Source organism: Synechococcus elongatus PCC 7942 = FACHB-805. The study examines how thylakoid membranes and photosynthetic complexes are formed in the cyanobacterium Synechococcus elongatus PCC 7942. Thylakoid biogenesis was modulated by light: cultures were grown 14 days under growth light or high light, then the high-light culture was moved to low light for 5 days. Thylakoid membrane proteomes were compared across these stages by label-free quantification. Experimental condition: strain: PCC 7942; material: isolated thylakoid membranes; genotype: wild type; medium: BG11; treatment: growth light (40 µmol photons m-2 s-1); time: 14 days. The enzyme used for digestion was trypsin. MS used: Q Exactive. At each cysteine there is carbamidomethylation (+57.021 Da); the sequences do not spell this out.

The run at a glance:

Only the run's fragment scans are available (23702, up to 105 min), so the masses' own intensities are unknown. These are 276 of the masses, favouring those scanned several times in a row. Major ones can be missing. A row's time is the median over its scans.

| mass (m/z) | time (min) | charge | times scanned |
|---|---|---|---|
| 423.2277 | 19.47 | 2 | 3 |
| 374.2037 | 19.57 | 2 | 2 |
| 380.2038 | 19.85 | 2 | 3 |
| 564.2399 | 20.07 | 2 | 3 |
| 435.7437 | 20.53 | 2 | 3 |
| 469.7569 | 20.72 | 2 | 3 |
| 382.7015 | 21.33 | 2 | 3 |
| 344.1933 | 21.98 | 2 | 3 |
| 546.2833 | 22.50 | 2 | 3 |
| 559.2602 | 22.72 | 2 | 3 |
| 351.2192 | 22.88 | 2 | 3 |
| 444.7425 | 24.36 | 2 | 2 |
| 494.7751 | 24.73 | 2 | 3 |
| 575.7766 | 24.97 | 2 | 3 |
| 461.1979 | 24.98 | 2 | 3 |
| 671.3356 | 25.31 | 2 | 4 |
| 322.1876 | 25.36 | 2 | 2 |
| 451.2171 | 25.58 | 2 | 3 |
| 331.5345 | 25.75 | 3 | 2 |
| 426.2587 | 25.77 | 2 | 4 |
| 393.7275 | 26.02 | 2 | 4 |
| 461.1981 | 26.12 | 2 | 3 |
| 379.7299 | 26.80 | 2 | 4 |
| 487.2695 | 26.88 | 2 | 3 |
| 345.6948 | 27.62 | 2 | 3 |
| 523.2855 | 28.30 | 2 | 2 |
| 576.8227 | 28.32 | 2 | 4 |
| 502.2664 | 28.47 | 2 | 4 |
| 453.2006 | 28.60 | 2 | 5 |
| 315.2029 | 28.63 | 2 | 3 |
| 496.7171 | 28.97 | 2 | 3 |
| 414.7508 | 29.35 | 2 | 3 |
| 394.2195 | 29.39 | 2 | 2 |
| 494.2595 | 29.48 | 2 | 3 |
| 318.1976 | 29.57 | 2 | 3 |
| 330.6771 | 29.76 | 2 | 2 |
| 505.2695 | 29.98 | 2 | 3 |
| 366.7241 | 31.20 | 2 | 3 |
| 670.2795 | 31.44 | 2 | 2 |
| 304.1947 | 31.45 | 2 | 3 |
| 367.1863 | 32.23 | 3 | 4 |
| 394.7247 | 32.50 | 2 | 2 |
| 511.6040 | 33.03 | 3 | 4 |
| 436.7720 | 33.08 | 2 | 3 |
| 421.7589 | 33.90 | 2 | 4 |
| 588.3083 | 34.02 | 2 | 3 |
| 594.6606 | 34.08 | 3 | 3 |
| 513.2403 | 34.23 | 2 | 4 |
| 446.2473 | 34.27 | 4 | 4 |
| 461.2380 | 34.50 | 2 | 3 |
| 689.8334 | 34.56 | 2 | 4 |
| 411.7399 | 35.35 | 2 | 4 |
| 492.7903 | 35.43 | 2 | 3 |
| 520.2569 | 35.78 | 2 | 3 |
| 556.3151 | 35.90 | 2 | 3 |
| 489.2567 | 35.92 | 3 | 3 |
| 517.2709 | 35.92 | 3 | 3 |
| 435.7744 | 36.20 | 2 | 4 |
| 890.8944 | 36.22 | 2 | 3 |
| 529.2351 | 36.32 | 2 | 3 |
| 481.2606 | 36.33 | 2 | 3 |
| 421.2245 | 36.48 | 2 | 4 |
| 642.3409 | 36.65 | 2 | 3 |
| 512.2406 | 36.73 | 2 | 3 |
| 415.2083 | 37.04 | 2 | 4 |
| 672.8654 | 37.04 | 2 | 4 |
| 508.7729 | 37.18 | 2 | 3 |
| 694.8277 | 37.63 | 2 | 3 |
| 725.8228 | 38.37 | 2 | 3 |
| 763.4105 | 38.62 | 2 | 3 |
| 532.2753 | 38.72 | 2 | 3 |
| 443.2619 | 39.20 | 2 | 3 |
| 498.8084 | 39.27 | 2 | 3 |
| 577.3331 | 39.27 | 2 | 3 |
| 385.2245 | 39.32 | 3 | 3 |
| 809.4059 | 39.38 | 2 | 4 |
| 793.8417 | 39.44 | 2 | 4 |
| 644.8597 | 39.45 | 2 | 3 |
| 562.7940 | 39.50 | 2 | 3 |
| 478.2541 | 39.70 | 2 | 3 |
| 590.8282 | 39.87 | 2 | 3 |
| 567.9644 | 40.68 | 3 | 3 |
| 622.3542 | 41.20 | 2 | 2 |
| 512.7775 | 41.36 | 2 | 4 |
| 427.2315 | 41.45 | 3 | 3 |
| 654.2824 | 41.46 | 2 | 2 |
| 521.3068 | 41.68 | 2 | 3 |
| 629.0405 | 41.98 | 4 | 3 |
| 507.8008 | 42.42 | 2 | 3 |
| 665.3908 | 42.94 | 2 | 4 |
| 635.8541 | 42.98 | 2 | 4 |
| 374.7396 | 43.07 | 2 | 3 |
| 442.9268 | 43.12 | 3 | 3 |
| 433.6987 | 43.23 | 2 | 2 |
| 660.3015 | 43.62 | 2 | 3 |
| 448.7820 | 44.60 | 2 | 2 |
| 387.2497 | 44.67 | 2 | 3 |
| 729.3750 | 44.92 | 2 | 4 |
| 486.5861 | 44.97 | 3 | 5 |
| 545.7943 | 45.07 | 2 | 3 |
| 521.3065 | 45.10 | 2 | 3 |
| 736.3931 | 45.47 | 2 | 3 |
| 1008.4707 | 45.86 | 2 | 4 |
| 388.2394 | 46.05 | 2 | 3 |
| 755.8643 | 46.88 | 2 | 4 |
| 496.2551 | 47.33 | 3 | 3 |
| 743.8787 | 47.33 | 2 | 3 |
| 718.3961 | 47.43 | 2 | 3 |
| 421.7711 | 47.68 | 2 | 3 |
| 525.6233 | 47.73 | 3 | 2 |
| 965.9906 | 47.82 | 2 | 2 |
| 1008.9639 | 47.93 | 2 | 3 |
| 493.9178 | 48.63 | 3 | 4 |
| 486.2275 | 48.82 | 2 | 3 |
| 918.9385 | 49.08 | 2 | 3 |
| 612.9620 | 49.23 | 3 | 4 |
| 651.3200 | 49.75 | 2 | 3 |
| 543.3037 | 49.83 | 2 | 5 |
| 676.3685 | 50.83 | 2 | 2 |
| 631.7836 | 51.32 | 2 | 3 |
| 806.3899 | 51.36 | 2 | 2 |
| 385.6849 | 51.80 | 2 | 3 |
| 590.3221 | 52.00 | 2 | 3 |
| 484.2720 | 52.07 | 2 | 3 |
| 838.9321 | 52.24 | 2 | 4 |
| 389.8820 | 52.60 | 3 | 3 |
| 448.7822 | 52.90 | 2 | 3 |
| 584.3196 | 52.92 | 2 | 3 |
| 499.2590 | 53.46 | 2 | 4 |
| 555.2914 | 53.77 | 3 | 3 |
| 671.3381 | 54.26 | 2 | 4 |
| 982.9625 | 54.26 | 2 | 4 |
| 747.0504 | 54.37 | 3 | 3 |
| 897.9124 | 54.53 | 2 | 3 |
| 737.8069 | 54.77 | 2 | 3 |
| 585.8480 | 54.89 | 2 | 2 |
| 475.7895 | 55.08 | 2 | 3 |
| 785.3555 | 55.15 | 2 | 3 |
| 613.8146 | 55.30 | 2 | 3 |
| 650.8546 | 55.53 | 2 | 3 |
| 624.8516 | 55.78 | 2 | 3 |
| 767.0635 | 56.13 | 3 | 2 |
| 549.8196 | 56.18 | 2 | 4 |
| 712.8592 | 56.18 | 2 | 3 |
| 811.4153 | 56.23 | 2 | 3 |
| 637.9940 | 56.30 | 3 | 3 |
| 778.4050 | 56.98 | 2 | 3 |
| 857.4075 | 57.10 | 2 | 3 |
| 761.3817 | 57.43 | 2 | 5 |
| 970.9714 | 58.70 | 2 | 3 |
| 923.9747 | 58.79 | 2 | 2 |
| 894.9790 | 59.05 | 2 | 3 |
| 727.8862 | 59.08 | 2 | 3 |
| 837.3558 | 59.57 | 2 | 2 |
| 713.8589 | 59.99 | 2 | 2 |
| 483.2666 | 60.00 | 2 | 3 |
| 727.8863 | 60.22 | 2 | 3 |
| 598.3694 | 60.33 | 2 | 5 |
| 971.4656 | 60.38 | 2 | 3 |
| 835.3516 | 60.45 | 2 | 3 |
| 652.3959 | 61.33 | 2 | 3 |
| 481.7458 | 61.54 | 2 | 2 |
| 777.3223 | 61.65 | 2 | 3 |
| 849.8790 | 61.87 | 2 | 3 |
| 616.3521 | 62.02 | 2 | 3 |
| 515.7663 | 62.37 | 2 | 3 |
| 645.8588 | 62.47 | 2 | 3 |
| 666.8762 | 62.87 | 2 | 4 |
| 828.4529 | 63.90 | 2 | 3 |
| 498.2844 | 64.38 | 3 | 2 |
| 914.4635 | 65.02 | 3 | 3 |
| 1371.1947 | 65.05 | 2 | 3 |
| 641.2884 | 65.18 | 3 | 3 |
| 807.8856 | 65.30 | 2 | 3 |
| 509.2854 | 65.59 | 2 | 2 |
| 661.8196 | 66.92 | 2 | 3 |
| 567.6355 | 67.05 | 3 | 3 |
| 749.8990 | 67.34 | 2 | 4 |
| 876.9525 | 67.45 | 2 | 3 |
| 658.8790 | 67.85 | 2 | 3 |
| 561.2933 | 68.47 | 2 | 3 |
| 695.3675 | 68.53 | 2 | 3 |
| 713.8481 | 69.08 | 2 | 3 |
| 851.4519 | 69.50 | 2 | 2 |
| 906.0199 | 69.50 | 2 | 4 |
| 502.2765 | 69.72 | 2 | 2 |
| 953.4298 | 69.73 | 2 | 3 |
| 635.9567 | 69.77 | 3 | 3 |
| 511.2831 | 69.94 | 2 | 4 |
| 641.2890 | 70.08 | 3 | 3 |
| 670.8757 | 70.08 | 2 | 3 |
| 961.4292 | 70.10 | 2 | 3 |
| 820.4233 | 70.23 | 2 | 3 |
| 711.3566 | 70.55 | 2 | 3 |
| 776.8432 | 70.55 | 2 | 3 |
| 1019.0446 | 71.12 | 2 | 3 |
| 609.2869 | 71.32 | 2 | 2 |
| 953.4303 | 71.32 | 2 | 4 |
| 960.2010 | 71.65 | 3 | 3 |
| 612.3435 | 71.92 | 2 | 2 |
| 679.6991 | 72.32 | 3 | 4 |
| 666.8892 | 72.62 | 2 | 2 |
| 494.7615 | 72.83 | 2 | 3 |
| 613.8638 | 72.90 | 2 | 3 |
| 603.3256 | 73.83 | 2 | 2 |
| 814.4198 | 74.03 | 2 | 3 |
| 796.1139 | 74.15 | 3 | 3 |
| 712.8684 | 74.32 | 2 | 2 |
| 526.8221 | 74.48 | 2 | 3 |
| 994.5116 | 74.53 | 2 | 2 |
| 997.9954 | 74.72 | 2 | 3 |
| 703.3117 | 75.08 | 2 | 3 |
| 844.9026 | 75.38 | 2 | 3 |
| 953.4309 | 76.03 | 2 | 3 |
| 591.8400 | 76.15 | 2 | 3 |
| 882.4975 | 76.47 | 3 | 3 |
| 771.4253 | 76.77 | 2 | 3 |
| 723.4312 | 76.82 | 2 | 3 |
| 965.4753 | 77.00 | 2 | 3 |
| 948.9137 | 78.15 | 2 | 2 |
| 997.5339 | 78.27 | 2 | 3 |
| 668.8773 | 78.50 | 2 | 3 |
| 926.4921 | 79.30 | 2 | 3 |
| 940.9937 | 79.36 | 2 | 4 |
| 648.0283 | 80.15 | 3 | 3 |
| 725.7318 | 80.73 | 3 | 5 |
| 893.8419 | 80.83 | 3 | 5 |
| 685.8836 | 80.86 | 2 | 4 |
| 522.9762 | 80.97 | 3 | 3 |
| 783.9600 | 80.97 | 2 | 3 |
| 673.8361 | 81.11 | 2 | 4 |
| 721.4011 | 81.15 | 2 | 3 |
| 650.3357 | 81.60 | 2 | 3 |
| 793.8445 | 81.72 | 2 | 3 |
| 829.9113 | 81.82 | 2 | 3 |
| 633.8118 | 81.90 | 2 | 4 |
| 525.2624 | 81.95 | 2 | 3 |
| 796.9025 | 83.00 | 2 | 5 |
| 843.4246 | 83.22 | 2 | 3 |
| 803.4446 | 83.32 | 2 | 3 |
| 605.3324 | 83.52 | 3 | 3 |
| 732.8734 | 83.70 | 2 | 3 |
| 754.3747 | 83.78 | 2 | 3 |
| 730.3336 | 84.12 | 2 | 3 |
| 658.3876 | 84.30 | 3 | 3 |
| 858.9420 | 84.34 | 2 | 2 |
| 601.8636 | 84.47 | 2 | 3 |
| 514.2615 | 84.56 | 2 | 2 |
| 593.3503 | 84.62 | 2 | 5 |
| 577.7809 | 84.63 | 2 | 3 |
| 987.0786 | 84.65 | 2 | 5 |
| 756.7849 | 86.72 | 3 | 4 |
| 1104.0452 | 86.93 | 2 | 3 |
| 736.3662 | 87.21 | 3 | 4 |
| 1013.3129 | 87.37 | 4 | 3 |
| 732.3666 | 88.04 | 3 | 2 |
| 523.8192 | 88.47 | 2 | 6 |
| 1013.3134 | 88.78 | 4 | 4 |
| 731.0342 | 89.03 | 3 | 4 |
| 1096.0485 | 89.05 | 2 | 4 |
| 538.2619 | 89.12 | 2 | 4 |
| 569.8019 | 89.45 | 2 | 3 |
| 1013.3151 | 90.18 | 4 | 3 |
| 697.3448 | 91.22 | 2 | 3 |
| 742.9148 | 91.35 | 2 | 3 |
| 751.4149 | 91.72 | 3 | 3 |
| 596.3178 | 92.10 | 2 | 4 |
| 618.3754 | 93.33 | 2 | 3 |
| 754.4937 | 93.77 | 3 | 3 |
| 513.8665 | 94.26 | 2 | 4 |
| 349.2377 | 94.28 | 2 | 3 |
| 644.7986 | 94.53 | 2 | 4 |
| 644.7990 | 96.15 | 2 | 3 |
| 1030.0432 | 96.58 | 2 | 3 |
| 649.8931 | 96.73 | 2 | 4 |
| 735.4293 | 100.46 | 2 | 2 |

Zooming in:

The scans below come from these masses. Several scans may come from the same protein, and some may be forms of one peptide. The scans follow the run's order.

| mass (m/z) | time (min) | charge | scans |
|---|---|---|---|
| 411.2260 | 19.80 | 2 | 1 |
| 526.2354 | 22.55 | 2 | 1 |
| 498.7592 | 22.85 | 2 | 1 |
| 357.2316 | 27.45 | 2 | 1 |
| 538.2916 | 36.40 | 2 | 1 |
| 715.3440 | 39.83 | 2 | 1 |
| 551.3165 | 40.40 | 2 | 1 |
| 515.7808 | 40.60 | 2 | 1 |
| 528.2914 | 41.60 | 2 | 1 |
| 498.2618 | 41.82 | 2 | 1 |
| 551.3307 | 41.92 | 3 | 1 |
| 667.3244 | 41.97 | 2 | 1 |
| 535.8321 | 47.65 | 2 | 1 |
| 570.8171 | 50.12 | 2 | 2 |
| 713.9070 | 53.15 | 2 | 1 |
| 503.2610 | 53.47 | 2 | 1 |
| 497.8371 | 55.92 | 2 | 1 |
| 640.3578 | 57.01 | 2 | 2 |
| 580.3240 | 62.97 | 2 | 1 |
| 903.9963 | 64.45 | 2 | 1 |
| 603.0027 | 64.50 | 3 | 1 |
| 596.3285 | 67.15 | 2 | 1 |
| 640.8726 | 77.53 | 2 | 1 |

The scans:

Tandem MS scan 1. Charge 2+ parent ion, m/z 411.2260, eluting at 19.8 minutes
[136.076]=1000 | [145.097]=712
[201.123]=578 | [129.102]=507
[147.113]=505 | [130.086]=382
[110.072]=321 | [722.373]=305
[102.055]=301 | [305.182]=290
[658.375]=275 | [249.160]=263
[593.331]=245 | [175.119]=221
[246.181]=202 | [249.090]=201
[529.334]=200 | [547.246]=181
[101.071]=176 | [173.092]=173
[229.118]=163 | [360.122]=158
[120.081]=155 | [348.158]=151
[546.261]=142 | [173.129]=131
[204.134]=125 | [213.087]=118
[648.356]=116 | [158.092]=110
Best match: VEM(+15.99)TVVK (98%)
Peaks accounted for: 102.055 immonium E; 129.102 y1-H2O; 130.086 y1-NH3; 147.113 y1; 201.123 a2; 229.118 b2; 246.181 y2; 348.158 a3; 529.334 y5-CH4SO; 593.331 y5; 658.375 y6-CH4SO; 722.373 y6

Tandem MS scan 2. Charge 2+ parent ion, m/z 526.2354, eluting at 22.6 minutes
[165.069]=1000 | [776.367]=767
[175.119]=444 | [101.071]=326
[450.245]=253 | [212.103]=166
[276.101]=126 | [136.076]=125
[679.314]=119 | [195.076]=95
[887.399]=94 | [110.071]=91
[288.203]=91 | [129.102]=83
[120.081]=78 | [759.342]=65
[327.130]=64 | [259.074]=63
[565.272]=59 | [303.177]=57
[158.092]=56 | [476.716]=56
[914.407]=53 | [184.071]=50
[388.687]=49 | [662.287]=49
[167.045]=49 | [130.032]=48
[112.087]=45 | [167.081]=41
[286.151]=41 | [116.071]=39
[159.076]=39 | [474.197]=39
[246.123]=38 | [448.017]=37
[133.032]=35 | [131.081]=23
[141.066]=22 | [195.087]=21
Best match: M(+15.99)QPNDFQR (99%)
Peaks accounted for: 101.071 immonium Q; 112.087 immonium R-NH3; 120.081 immonium F; 158.092 y1-NH3; 175.119 y1; 212.103 b2-CH4SO; 259.074 b2-NH3; 276.101 b2; 286.151 y2-NH3; 303.177 y2; 327.130 int PND; 388.687 y6++; 450.245 y3; 474.197 int PNDF; 565.272 y4; 662.287 y5-NH3; 679.314 y5; 759.342 y6-NH3; 776.367 y6; 887.399 y7-NH3

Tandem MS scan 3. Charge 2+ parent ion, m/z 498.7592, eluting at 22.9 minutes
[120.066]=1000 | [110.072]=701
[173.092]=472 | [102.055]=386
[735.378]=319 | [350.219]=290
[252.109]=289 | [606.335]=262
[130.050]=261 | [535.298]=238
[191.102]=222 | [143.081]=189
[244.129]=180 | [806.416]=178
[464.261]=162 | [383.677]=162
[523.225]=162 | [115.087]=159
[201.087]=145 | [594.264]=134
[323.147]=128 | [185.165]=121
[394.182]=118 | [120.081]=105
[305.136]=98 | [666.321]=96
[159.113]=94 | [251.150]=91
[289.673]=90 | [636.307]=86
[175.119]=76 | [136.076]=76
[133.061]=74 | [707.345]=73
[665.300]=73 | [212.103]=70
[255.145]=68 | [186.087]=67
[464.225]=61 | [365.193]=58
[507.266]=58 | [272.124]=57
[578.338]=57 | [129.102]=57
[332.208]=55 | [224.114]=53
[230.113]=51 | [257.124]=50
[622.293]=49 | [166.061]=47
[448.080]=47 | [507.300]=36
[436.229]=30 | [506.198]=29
Best match: VIHNAAEAAT (99%)
Peaks accounted for: 102.055 y1-H2O; 110.072 immonium H; 115.087 int AA-CO; 120.066 y1; 143.081 int AA; 173.092 y2-H2O; 185.165 a2; 186.087 int NA; 191.102 y2; 201.087 int AE; 224.114 int HN-CO; 244.129 y3-H2O; 251.150 int IH; 252.109 int HN; 257.124 int NAA; 272.124 int AAE; 323.147 int HNA; 332.208 b3-H2O; 350.219 b3; 365.193 int IHN; 383.677 y8-H2O++; 394.182 int HNAA; 436.229 int IHNA; 464.261 b4; 507.300 a5; 535.298 b5; 578.338 a6; 606.335 b6; 735.378 b7; 806.416 b8

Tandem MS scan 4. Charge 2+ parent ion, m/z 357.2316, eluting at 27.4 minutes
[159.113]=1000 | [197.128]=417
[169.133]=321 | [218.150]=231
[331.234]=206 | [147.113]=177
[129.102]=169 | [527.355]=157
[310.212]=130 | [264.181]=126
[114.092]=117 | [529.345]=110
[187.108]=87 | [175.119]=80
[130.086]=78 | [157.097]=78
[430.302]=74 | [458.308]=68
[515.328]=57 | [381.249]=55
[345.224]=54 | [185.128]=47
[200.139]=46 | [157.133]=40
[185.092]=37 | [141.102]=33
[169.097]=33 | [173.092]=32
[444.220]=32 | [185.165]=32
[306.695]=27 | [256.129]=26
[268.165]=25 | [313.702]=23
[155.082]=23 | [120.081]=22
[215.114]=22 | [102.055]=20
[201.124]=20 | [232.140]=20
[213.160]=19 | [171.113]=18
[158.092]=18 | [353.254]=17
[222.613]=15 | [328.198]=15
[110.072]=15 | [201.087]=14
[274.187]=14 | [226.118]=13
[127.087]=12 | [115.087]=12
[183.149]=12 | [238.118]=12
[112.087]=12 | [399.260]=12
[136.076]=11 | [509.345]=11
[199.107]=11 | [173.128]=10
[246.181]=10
Best match: SVPVIAK (95%)
Peaks accounted for: 129.102 y1-H2O; 130.086 y1-NH3; 147.113 y1; 157.133 int IA-CO; 159.113 a2; 169.097 b2-H2O; 169.133 int VP-CO; 185.128 int IA; 185.165 int VI-CO; 187.108 b2; 197.128 int VP; 200.139 y2-H2O; 201.124 y2-NH3; 213.160 int VI; 218.150 y2; 264.181 y5++; 310.212 int PVI; 331.234 y3; 381.249 int PVIA; 430.302 y4; 527.355 y5
Further peaks fit a co-eluting peptide: TPGLAVR, 2+, precursor 357.22. Ions: 175.119 y1; 199.107 b2; 256.129 b3; 274.187 y2; 345.224 y3; 458.308 y4; 515.328 y5

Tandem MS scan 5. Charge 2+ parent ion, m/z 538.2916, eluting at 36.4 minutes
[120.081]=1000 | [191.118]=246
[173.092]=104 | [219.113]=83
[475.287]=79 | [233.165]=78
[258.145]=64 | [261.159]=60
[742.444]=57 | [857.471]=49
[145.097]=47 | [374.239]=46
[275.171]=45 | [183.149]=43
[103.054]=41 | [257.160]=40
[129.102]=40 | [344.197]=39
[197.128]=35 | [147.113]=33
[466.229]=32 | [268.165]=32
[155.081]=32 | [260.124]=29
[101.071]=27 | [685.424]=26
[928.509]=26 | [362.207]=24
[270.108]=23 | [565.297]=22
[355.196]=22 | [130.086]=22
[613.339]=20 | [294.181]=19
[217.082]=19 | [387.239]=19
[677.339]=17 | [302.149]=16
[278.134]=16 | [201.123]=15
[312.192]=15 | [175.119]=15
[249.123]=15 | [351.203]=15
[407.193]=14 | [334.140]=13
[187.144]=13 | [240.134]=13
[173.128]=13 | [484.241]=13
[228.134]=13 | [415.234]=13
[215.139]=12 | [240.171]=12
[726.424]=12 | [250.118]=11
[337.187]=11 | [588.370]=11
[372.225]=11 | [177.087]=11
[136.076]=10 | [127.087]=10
Best match: FADGPITVQK (99%)
Peaks accounted for: 101.071 immonium Q; 120.081 immonium F; 127.087 int GP-CO; 129.102 y1-H2O; 130.086 y1-NH3; 147.113 y1; 155.081 int GP; 173.128 int TV-CO; 187.144 int IT-CO; 191.118 a2; 197.128 int IT-H2O; 201.123 int TV; 215.139 int IT; 219.113 b2; 228.134 int VQ; 257.160 y2-H2O; 258.145 y2-NH3; 268.165 int GPI; 270.108 int DGP; 275.171 y2; 294.181 int PIT-H2O; 312.192 int PIT; 334.140 b3; 374.239 y3; 475.287 y4; 588.370 y5; 685.424 y6; 742.444 y7; 857.471 y8; 928.509 y9

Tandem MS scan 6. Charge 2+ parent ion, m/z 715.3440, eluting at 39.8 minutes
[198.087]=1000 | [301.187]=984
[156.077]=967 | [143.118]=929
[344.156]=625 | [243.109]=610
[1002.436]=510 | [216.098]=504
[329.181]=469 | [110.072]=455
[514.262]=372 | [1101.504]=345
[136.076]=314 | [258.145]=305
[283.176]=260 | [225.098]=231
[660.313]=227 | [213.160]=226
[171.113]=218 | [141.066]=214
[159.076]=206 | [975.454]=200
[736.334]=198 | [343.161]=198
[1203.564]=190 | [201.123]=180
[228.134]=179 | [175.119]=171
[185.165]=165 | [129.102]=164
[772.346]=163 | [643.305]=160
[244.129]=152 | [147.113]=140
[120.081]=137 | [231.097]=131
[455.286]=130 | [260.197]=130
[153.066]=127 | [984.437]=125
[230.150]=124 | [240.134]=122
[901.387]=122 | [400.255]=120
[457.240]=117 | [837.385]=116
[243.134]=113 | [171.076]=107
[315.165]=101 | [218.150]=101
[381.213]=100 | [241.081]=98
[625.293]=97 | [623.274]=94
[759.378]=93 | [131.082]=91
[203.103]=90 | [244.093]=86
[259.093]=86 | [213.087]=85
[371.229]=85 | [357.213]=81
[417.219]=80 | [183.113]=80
Best match: ASGIVTEEEGLTSH (99%)
Peaks accounted for: 110.072 immonium H; 131.082 a2; 141.066 b2-H2O; 143.118 int GI-CO; 156.077 y1; 159.076 b2; 171.113 int GI; 183.113 int VT-H2O; 185.165 int IV-CO; 198.087 b3-H2O; 201.123 int VT; 203.103 int TE-CO; 213.087 int TE-H2O; 213.160 int IV; 216.098 b3; 225.098 y2-H2O; 231.097 int TE; 240.134 int SGI-H2O; 241.081 int EE-H2O; 243.109 y2; 258.145 int SGI; 259.093 int EE; 301.187 a4; 329.181 b4; 344.156 y3; 357.213 int SGIV; 371.229 int GIVT; 457.240 y4; 514.262 y5; 625.293 y6-H2O; 643.305 y6; 772.346 y7; 901.387 y8; 1002.436 y9; 1101.504 y10

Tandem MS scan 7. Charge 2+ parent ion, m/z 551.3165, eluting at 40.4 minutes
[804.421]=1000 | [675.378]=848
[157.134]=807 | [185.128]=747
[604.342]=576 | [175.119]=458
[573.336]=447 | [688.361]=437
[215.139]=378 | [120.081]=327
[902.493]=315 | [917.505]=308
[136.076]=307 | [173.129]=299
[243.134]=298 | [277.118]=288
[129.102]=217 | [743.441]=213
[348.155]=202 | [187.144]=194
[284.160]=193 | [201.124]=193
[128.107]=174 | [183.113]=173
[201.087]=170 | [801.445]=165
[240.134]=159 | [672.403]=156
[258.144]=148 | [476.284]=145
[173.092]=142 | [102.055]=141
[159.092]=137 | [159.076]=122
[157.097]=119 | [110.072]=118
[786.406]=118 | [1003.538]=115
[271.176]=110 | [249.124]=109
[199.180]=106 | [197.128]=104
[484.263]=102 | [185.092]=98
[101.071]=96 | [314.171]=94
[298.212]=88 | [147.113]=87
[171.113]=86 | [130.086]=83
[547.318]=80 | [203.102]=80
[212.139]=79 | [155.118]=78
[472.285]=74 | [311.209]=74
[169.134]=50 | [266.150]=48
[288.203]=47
Best match: ALIEAGASTLR (99%)
Peaks accounted for: 102.055 immonium E; 157.134 a2; 159.076 int AS; 173.092 int EA-CO; 175.119 y1; 185.128 b2; 187.144 int TL-CO; 197.128 int TL-H2O; 201.087 int EA; 215.139 int TL; 243.134 int IE; 271.176 y2-NH3; 288.203 y2; 298.212 b3; 314.171 int IEA; 476.284 y4; 547.318 y5; 604.342 y6; 675.378 y7; 786.406 y8-H2O; 804.421 y8; 917.505 y9

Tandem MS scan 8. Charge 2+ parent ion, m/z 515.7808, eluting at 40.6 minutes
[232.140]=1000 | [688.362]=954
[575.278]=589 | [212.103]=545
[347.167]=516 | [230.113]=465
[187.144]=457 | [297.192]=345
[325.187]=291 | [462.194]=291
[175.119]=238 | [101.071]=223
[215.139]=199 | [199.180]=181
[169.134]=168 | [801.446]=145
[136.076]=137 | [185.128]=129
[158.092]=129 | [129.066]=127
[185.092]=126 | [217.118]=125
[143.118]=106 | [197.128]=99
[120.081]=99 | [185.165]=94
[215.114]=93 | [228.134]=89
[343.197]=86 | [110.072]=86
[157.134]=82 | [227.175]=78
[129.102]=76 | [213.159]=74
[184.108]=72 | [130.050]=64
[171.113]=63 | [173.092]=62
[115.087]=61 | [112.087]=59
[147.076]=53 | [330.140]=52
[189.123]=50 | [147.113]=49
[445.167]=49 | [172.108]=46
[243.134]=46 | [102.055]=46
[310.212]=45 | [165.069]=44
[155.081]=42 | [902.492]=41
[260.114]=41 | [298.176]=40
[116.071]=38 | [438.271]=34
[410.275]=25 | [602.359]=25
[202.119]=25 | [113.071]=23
Best match: GATILLDDGR (99%)
Peaks accounted for: 101.071 a2; 112.087 immonium R-NH3; 129.066 b2; 155.081 int AT-H2O; 158.092 y1-NH3; 173.092 int AT; 175.119 y1; 187.144 int TI-CO; 197.128 int TI-H2O; 199.180 int IL-CO; 202.119 a3; 212.103 b3-H2O; 215.114 y2-NH3; 215.139 int TI; 227.175 int IL; 230.113 b3; 232.140 y2; 325.187 b4-H2O; 330.140 y3-NH3; 343.197 b4; 347.167 y3; 438.271 b5-H2O; 445.167 y4-NH3; 462.194 y4; 575.278 y5; 688.362 y6; 801.446 y7; 902.492 y8

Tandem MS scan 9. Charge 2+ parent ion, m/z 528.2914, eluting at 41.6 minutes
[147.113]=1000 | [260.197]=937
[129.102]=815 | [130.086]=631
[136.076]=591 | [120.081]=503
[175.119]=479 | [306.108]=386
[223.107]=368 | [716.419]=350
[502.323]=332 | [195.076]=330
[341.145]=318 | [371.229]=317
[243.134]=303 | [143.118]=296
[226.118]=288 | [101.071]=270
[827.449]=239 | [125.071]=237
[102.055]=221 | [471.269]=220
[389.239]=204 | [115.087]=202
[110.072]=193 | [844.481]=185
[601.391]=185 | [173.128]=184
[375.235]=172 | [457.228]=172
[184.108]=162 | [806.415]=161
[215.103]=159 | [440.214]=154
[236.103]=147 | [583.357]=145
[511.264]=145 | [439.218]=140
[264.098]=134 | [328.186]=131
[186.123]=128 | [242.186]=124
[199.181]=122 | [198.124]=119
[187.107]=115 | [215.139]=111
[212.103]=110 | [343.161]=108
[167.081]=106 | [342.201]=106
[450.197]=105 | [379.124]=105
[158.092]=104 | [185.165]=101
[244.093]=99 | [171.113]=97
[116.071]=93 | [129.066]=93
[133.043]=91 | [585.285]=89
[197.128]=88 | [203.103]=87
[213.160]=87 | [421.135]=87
Best match: NPQDVLEIK (99%)
Peaks accounted for: 101.071 immonium Q; 102.055 immonium E; 129.102 y1-H2O; 130.086 y1-NH3; 147.113 y1; 184.108 a2; 195.076 b2-NH3; 212.103 b2; 242.186 y2-H2O; 260.197 y2; 328.186 int DVL; 341.145 int PQD; 342.201 int VLE; 343.161 int QDV; 371.229 y3-H2O; 389.239 y3; 440.214 int PQDV; 457.228 int DVLE; 471.269 y8++; 502.323 y4; 601.391 y5; 716.419 y6; 827.449 y7-NH3; 844.481 y7

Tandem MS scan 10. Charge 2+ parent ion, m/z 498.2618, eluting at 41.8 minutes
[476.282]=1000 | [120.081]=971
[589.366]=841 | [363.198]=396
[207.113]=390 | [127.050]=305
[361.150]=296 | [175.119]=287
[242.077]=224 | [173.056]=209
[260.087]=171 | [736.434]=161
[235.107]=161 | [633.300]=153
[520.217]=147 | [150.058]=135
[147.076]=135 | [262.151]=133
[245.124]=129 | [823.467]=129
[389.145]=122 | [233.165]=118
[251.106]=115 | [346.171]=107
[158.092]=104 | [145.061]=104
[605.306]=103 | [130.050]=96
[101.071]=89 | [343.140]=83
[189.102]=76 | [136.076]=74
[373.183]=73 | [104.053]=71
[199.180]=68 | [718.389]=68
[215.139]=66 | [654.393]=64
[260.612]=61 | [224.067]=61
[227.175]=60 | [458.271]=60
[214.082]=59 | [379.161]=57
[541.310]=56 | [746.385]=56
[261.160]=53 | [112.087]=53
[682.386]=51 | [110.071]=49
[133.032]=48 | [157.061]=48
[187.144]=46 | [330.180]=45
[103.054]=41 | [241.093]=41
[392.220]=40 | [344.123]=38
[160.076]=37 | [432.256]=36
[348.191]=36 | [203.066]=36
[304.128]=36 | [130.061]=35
Best match: GDSFILTSR (99%)
Peaks accounted for: 112.087 immonium R-NH3; 120.081 immonium F; 145.061 a2; 158.092 y1-NH3; 173.056 b2; 175.119 y1; 187.144 int LT-CO; 199.180 int IL-CO; 203.066 int DS; 207.113 int SF-CO; 215.139 int LT; 227.175 int IL; 233.165 int FI-CO; 235.107 int SF; 242.077 b3-H2O; 245.124 y2-NH3; 260.087 b3; 261.160 int FI; 262.151 y2; 330.180 int SFI-H2O; 346.171 y3-NH3; 348.191 int SFI; 363.198 y3; 389.145 b4-H2O; 458.271 y4-H2O; 476.282 y4; 589.366 y5; 736.434 y6; 823.467 y7

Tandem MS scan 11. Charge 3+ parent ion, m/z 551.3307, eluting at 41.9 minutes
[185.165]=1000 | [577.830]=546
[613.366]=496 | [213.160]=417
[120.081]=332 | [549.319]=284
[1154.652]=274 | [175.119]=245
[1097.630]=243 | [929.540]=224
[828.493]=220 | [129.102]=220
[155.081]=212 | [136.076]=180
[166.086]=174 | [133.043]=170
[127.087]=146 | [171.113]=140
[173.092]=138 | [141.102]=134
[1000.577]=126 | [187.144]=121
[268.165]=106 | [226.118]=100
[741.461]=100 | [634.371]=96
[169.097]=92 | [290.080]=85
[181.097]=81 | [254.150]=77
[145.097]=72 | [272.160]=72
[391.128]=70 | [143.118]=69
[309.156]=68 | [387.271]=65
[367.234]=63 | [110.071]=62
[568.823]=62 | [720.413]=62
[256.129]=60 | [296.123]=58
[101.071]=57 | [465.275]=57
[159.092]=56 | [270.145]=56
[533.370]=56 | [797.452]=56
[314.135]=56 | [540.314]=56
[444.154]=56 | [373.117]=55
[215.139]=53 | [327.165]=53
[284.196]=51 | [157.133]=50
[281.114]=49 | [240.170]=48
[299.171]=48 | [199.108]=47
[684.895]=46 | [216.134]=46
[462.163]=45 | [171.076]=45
Best match: IVATIGPATSKPEVLR (99%)
Peaks accounted for: 127.087 int GP-CO; 141.102 int PA-CO; 143.118 int VA-CO; 145.097 int AT-CO; 155.081 int GP; 169.097 int PA; 171.113 int VA; 173.092 int AT; 175.119 y1; 185.165 a2; 187.144 int TI-CO; 213.160 b2; 215.139 int TI; 216.134 int SK; 226.118 int GPA; 254.150 int VAT-H2O; 268.165 int IGP; 270.145 int PAT; 272.160 int VAT; 284.196 b3; 327.165 int GPAT; 367.234 b4-H2O; 387.271 y3; 465.275 y8++; 540.314 y10-H2O++; 549.319 y10++; 568.823 y11-H2O++; 577.830 y11++; 613.366 y5; 634.371 y12++; 684.895 y13++; 720.413 y14++; 741.461 y6; 828.493 y7; 929.540 y8; 1000.577 y9; 1097.630 y10; 1154.652 y11

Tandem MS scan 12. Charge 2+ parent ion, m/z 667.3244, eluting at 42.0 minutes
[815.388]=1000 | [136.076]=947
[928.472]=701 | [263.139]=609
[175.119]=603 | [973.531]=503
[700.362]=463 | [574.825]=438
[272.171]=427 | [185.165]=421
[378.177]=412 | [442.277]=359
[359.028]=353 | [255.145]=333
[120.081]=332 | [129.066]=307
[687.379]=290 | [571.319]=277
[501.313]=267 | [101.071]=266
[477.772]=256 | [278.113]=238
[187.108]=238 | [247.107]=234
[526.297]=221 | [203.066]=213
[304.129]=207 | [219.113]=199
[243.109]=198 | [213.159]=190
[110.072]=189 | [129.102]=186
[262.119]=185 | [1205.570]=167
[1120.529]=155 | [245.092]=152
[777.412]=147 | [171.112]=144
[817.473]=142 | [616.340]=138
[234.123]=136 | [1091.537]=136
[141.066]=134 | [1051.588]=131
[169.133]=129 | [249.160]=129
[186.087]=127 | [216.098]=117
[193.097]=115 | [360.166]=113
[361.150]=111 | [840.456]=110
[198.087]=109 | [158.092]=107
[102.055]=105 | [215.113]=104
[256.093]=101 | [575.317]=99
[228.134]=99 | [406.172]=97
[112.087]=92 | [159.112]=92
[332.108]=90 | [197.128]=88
Best match: GAGGYIDEEGLPR (99%)
Peaks accounted for: 101.071 a2; 102.055 immonium E; 112.087 immonium R-NH3; 129.066 b2; 136.076 immonium Y; 158.092 a3; 171.112 int GL; 175.119 y1; 186.087 b3; 215.113 a4; 243.109 b4; 255.145 y2-NH3; 272.171 y2; 278.113 int GGY; 378.177 a5; 406.172 b5; 442.277 y4; 571.319 y5; 700.362 y6; 815.388 y7; 928.472 y8; 1091.537 y9; 1205.570 y11

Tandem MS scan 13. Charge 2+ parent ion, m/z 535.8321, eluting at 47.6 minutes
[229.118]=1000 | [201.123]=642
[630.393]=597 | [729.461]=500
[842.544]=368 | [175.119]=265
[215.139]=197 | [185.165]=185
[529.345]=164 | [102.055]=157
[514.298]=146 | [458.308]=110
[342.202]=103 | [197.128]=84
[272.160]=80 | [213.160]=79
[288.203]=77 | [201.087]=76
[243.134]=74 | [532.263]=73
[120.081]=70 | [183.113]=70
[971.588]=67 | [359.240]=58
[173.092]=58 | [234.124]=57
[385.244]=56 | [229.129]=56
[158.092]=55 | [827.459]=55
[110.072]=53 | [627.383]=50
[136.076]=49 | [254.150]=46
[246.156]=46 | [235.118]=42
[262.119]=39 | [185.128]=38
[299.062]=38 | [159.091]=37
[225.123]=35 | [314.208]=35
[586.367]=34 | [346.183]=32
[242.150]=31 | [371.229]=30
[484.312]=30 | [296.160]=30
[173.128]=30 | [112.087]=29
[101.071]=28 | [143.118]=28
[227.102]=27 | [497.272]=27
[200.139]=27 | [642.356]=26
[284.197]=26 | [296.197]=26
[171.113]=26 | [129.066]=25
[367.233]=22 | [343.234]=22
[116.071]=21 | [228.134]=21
Best match: VEIVTAVIAR (99%)
Peaks accounted for: 102.055 immonium E; 112.087 immonium R-NH3; 143.118 int AV-CO; 158.092 y1-NH3; 171.113 int AV; 173.092 int TA; 175.119 y1; 185.128 int IA; 185.165 int IV-CO; 201.123 a2; 213.160 int IV; 215.139 int EI-CO; 225.123 int EI-H2O; 229.118 b2; 229.129 y2-NH3; 243.134 int EI; 246.156 y2; 254.150 int VTA-H2O; 272.160 int VTA; 284.197 int AVI; 314.208 a3; 342.202 b3; 359.240 y3; 371.229 int VTAV; 385.244 int IVTA; 458.308 y4; 529.345 y5; 630.393 y6; 729.461 y7; 842.544 y8; 971.588 y9

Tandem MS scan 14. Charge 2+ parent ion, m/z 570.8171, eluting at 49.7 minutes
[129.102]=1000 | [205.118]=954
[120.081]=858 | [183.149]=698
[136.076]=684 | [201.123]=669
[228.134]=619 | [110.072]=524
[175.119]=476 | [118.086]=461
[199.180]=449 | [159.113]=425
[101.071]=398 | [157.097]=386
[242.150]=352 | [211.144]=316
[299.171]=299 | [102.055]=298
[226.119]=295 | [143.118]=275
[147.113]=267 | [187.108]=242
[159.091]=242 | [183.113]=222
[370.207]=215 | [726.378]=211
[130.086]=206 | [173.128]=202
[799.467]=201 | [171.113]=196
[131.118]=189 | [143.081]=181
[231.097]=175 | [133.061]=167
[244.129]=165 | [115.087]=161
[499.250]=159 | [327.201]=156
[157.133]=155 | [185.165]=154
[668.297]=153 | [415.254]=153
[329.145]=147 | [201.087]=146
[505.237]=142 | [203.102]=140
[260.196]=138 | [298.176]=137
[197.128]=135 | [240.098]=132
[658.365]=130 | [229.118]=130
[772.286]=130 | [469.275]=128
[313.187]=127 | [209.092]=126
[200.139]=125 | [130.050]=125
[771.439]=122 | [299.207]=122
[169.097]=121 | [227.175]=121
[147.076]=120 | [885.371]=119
Best match: VGAVAAEQPISV (99%)
Peaks accounted for: 101.071 immonium Q; 102.055 immonium E; 118.086 y1; 129.102 a2; 157.097 b2; 187.108 y2-H2O; 200.139 a3; 205.118 y2; 228.134 b3; 242.150 int AVA; 298.176 int PIS; 299.171 int GAVA; 299.207 a4; 313.187 int AVAA; 327.201 b4; 329.145 int AEQ; 415.254 y4; 469.275 b6; 726.378 b8

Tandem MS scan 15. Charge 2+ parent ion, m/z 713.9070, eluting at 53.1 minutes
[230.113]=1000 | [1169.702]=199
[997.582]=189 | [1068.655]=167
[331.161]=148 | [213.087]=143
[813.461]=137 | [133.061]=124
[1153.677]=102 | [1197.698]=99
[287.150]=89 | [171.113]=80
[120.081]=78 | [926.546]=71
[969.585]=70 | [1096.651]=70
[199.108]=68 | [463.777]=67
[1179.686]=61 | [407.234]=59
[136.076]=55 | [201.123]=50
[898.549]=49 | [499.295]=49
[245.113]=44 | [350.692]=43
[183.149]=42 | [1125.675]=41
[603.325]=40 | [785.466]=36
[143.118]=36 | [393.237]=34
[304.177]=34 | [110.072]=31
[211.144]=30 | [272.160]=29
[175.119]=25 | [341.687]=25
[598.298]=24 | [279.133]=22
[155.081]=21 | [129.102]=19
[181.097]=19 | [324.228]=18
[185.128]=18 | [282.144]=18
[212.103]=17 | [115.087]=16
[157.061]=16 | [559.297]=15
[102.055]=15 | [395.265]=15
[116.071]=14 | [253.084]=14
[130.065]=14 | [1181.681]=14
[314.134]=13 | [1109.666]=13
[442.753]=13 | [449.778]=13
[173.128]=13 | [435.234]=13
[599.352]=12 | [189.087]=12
Best match: FRPTTPILAVTPN (99%)
Peaks accounted for: 120.081 immonium F; 133.061 y1; 143.118 int AV-CO; 171.113 int AV; 173.128 int VT-CO; 181.097 int PT-H2O; 183.149 int PI-CO; 185.128 int LA; 199.108 int PT; 201.123 int VT; 211.144 int PI; 212.103 y2-H2O; 213.087 y2-NH3; 230.113 y2; 272.160 int AVT; 287.150 b2-NH3; 304.177 b2; 314.134 y3-NH3; 324.228 int PIL; 331.161 y3; 341.687 b6-H2O++; 350.692 b6++; 395.265 int PILA; 407.234 b7++; 463.777 b8++; 499.295 b9++; 599.352 b11++; 603.325 b5; 785.466 a7; 813.461 b7; 898.549 a8; 926.546 b8; 969.585 a9; 997.582 b9; 1068.655 a10; 1096.651 b10; 1169.702 a11; 1179.686 b11-H2O; 1197.698 b11

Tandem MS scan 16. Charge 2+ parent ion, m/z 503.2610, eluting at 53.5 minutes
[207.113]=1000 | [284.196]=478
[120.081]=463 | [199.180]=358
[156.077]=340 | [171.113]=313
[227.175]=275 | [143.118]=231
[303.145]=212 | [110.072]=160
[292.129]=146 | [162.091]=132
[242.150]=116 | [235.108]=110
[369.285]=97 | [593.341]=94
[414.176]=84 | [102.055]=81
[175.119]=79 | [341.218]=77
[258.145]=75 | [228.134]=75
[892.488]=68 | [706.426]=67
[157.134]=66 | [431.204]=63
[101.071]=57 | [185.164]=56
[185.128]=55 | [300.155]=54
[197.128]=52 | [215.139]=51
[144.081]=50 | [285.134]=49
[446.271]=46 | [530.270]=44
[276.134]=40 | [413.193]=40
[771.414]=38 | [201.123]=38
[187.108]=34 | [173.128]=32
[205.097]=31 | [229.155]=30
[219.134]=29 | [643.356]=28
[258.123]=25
Best match: no peptide assigned

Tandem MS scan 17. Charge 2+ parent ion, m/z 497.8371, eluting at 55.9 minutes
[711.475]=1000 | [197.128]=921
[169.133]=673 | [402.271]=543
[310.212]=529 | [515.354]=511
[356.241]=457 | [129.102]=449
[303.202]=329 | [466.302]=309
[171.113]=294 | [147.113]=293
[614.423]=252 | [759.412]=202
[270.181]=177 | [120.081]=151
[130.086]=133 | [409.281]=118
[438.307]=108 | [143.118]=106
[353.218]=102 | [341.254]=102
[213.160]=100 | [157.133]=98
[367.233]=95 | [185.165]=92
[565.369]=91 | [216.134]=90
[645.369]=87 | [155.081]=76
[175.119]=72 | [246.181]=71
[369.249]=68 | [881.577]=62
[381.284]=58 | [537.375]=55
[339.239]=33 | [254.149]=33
Best match: LGIPVIVGVK (99%)
Peaks accounted for: 129.102 y1-H2O; 130.086 y1-NH3; 143.118 a2; 147.113 y1; 169.133 int PV-CO; 171.113 b2; 185.165 int VI-CO; 197.128 int PV; 213.160 int VI; 246.181 y2; 270.181 int IVG; 303.202 y3; 310.212 int IPV; 356.241 y7++; 367.233 int GIPV; 369.249 int VIVG; 402.271 y4; 409.281 int PVIV; 466.302 int PVIVG; 515.354 y5; 565.369 int PVIVGV; 614.423 y6; 711.475 y7; 881.577 y9

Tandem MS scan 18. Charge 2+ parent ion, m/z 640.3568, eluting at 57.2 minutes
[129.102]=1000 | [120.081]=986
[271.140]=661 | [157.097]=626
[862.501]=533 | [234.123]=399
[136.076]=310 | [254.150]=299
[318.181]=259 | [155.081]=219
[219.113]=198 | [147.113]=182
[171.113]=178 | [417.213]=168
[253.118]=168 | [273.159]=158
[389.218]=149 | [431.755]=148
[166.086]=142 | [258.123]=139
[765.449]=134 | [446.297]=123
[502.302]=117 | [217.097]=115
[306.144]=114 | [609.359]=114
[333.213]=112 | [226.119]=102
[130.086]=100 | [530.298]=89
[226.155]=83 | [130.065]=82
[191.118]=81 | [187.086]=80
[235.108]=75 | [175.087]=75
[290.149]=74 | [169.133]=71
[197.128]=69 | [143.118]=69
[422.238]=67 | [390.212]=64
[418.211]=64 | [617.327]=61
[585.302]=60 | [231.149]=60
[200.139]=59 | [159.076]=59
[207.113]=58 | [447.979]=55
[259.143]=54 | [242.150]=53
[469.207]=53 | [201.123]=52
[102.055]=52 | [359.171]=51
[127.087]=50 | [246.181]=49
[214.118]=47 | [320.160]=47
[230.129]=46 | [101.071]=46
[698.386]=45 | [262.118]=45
Best match: GVNFPGVYLSVK (99%)
Peaks accounted for: 120.081 immonium F; 127.087 int PG-CO; 129.102 a2; 130.086 y1-NH3; 136.076 immonium Y; 147.113 y1; 155.081 int PG; 157.097 b2; 201.123 int LS; 214.118 int VN; 234.123 int NF-CO; 246.181 y2; 254.150 int PGV; 262.118 int NF; 271.140 b3; 320.160 int GVY; 333.213 y3; 359.171 int NFP; 390.212 a4; 417.213 int PGVY; 418.211 b4; 431.755 y8++; 446.297 y4; 530.298 int PGVYL; 609.359 y5; 617.327 int PGVYLS; 765.449 y7; 862.501 y8

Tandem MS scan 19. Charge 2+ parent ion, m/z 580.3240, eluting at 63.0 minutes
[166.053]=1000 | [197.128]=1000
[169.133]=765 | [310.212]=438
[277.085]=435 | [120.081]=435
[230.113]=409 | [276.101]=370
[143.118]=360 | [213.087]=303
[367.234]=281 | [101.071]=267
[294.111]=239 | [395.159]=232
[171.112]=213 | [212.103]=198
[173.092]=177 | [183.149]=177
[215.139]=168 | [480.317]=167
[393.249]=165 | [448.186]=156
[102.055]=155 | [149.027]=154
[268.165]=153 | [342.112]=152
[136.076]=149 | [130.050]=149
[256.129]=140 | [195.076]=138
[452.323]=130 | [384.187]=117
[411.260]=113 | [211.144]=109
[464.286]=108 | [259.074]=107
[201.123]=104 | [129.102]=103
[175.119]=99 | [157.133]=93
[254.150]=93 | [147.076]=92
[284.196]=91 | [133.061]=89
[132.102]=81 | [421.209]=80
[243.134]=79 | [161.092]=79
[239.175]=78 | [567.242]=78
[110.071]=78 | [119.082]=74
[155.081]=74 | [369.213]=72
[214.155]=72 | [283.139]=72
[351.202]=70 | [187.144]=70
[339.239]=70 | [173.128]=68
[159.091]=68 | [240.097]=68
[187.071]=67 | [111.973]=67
Best match: LGIPVITATQM(+15.99) (99%)
Peaks accounted for: 101.071 immonium Q; 102.055 y1-CH4SO; 143.118 a2; 166.053 y1; 171.112 b2; 230.113 y2-CH4SO; 268.165 int GIP; 276.101 y2-H2O; 277.085 y2-NH3; 284.196 b3; 294.111 y2; 310.212 int IPV; 367.234 int GIPV; 395.159 y3; 411.260 int PVIT; 448.186 y4-H2O; 452.323 a5; 480.317 b5; 567.242 y5

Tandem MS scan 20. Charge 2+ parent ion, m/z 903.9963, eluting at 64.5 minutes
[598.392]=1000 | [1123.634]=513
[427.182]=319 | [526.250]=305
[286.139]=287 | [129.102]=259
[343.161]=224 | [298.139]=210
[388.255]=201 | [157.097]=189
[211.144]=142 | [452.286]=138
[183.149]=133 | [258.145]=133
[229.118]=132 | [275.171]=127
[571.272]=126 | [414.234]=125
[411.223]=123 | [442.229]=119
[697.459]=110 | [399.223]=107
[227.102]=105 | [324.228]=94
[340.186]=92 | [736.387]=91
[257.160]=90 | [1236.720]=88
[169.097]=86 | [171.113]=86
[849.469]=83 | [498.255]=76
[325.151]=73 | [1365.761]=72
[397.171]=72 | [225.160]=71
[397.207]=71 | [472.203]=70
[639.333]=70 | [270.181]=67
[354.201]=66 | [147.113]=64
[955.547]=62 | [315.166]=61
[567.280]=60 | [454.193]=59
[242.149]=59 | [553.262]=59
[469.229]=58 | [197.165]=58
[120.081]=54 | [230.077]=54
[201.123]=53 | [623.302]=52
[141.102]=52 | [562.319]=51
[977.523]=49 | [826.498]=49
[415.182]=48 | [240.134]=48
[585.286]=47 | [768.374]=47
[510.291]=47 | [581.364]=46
Best match: GDLGVELPAEEVPILQK (99%)
Peaks accounted for: 129.102 y1-H2O; 141.102 int PA-CO; 147.113 y1; 157.097 int GV; 169.097 int PA; 171.113 int LG; 183.149 int LP-CO; 201.123 int DL-CO; 211.144 int LP; 229.118 int DL; 242.149 int LQ; 257.160 y2-H2O; 258.145 a3; 270.181 int LGV; 275.171 y2; 286.139 b3; 298.139 int PAE; 315.166 a4; 324.228 int PIL; 325.151 b4-H2O; 340.186 int ELP; 343.161 b4; 388.255 y3; 399.223 int LGVE; 411.223 int ELPA; 414.234 a5; 427.182 int PAEE; 442.229 b5; 452.286 int PILQ; 526.250 int PAEEV; 553.262 b6-H2O; 562.319 y10++; 571.272 b6; 581.364 y5-NH3; 598.392 y5; 623.302 int PAEEVP; 697.459 y6; 826.498 y7; 955.547 y8; 1123.634 y10; 1236.720 y11; 1365.761 y12

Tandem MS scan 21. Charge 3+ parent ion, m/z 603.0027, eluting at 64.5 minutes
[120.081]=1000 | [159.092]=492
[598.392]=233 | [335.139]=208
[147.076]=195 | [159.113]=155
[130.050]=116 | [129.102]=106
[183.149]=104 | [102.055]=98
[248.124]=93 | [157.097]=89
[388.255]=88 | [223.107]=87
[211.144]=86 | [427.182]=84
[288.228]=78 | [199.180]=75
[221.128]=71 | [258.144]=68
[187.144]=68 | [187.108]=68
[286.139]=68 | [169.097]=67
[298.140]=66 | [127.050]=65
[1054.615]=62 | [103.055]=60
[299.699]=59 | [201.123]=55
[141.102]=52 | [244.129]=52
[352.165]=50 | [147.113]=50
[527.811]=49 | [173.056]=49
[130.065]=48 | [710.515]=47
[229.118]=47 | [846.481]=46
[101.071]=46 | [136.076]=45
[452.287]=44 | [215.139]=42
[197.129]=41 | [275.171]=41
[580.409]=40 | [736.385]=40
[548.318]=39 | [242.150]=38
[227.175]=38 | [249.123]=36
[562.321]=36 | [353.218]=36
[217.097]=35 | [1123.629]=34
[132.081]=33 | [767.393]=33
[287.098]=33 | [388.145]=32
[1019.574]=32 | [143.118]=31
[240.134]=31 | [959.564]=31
The same neutral mass as scan 20, in a different charge state and at about the same time. Recurring here: that scan's b3, y1, y2, y3, y5, y10 and y10++.
Best match: GDLGVELPAEEVPILQK (90%)
Peaks accounted for: 101.071 immonium Q; 102.055 immonium E; 129.102 y1-H2O; 147.113 y1; 173.056 b2; 258.144 a3; 275.171 y2; 286.139 b3; 299.699 y5++; 388.255 y3; 562.321 y10++; 598.392 y5; 1123.629 y10

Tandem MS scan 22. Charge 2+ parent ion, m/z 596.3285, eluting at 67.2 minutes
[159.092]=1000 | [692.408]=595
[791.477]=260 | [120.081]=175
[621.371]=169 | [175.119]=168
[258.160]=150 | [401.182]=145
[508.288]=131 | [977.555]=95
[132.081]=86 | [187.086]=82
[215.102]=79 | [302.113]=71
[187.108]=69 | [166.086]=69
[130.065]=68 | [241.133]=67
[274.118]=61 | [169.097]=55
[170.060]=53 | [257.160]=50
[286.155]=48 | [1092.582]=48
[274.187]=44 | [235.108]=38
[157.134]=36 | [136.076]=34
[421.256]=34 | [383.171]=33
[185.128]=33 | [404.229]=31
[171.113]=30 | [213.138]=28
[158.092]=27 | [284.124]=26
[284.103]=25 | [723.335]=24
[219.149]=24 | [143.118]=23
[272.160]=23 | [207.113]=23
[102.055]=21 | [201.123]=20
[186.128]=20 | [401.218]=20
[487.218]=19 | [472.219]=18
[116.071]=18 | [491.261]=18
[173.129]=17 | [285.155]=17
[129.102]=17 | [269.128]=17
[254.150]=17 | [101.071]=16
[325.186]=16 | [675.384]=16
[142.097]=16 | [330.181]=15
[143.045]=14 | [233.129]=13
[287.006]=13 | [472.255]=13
Best match: VDWVALSFVR (99%)
Peaks accounted for: 120.081 immonium F; 143.118 int VA-CO; 157.134 int AL-CO; 158.092 y1-NH3; 159.092 immonium W; 171.113 int VA; 173.129 int LS-CO; 175.119 y1; 185.128 int AL; 187.108 a2; 201.123 int LS; 207.113 int SF-CO; 215.102 b2; 235.108 int SF; 254.150 int ALS-H2O; 257.160 y2-NH3; 258.160 int WV-CO; 272.160 int ALS; 274.118 int DW-CO; 274.187 y2; 286.155 int WV; 302.113 int DW; 383.171 b3-H2O; 401.182 b3; 404.229 y3-NH3; 421.256 y3; 472.219 int DWVA; 491.261 y4-NH3; 508.288 y4; 621.371 y5; 675.384 y6-NH3; 692.408 y6; 791.477 y7; 977.555 y8; 1092.582 y9

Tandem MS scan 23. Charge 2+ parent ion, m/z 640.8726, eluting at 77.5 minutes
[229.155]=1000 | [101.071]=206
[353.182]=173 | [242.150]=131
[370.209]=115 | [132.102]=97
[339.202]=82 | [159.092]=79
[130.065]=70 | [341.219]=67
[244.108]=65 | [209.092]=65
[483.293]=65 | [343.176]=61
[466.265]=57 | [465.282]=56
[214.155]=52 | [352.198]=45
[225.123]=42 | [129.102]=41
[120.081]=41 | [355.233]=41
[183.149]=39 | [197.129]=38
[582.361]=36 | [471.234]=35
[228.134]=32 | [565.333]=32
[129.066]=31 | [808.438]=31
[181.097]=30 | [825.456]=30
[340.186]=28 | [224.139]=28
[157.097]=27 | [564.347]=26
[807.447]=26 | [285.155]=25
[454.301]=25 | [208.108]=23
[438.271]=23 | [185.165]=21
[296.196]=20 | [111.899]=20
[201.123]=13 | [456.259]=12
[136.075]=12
Best match: QLQLVWGVQPL (99%)
Peaks accounted for: 101.071 a1; 129.102 int GV-CO; 132.102 y1; 157.097 int GV; 159.092 immonium W; 214.155 a2; 224.139 b2-H2O; 225.123 b2-NH3; 228.134 int VQ; 229.155 y2; 242.150 b2; 244.108 int WG; 285.155 int GVQ; 339.202 y3-H2O; 340.186 y3-NH3; 341.219 int QLV; 343.176 int VWG; 352.198 b3-H2O; 353.182 b3-NH3; 355.233 int LQL; 370.209 b3; 438.271 y4-H2O; 454.301 int LQLV; 456.259 int LVWG; 465.282 b4-H2O; 466.265 b4-NH3; 471.234 int WGVQ; 483.293 b4; 564.347 b5-H2O; 565.333 b5-NH3; 582.361 b5; 807.447 b7-H2O; 808.438 b7-NH3; 825.456 b7

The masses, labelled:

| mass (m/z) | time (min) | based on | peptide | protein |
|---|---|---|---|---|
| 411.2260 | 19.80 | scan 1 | VEM(+15.99)TVVK | Pyruvate kinase (Q31S39) |
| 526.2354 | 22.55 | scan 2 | M(+15.99)QPNDFQR | Pyruvate kinase (Q31S39) |
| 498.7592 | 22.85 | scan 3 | VIHNAAEAAT | Pyruvate kinase (Q31S39) |
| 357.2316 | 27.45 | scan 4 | SVPVIAK | Pyruvate kinase (Q31S39) |
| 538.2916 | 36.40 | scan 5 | FADGPITVQK | Pyruvate kinase (Q31S39) |
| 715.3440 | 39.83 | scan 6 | ASGIVTEEEGLTSH | Pyruvate kinase (Q31S39) |
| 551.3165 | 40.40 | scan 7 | ALIEAGASTLR | Pyruvate kinase (Q31S39) |
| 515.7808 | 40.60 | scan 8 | GATILLDDGR | Pyruvate kinase (Q31S39) |
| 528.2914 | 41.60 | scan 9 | NPQDVLEIK | Pyruvate kinase (Q31S39) |
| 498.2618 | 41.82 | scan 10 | GDSFILTSR | Pyruvate kinase (Q31S39) |
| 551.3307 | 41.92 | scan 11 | IVATIGPATSKPEVLR | Pyruvate kinase (Q31S39) |
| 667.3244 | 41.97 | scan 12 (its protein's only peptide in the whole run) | GAGGYIDEEGLPR | menB (rests on one peptide) |
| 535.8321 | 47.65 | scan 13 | VEIVTAVIAR | Pyruvate kinase (Q31S39) |
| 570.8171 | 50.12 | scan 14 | VGAVAAEQPISV | Pyruvate kinase (Q31S39) |
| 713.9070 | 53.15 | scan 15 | FRPTTPILAVTPN | Pyruvate kinase (Q31S39) |
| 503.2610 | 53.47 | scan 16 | unassigned | - |
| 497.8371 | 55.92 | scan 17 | LGIPVIVGVK | Pyruvate kinase (Q31S39) |
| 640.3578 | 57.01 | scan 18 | GVNFPGVYLSVK | Pyruvate kinase (Q31S39) |
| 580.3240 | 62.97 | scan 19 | LGIPVITATQM(+15.99) | Pyruvate kinase (Q31S39) |
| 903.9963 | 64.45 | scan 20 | GDLGVELPAEEVPILQK | Pyruvate kinase (Q31S39) |
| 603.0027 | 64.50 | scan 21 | GDLGVELPAEEVPILQK | Pyruvate kinase (Q31S39) |
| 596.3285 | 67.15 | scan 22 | VDWVALSFVR | Pyruvate kinase (Q31S39) |
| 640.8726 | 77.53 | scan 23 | QLQLVWGVQPL | Pyruvate kinase (Q31S39) |

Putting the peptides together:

- Scans 1, 2, 3, 4, 5, 6, 7, 8, 9, 10, 11, 13, 14, 15, 17, 18, 19, 20, 21, 22 and 23: 20 peptides of Pyruvate kinase (Synpcc7942_0098, Q31S39). These scans cover residues 1-8, 12-38, 83-101, 124-140, 163-174, 192-210, 219-225, 250-266, 275-285, 393-405, 411-421, 471-480, 495-504, 527-540, 548-557 and 583-594 of its 594 residues.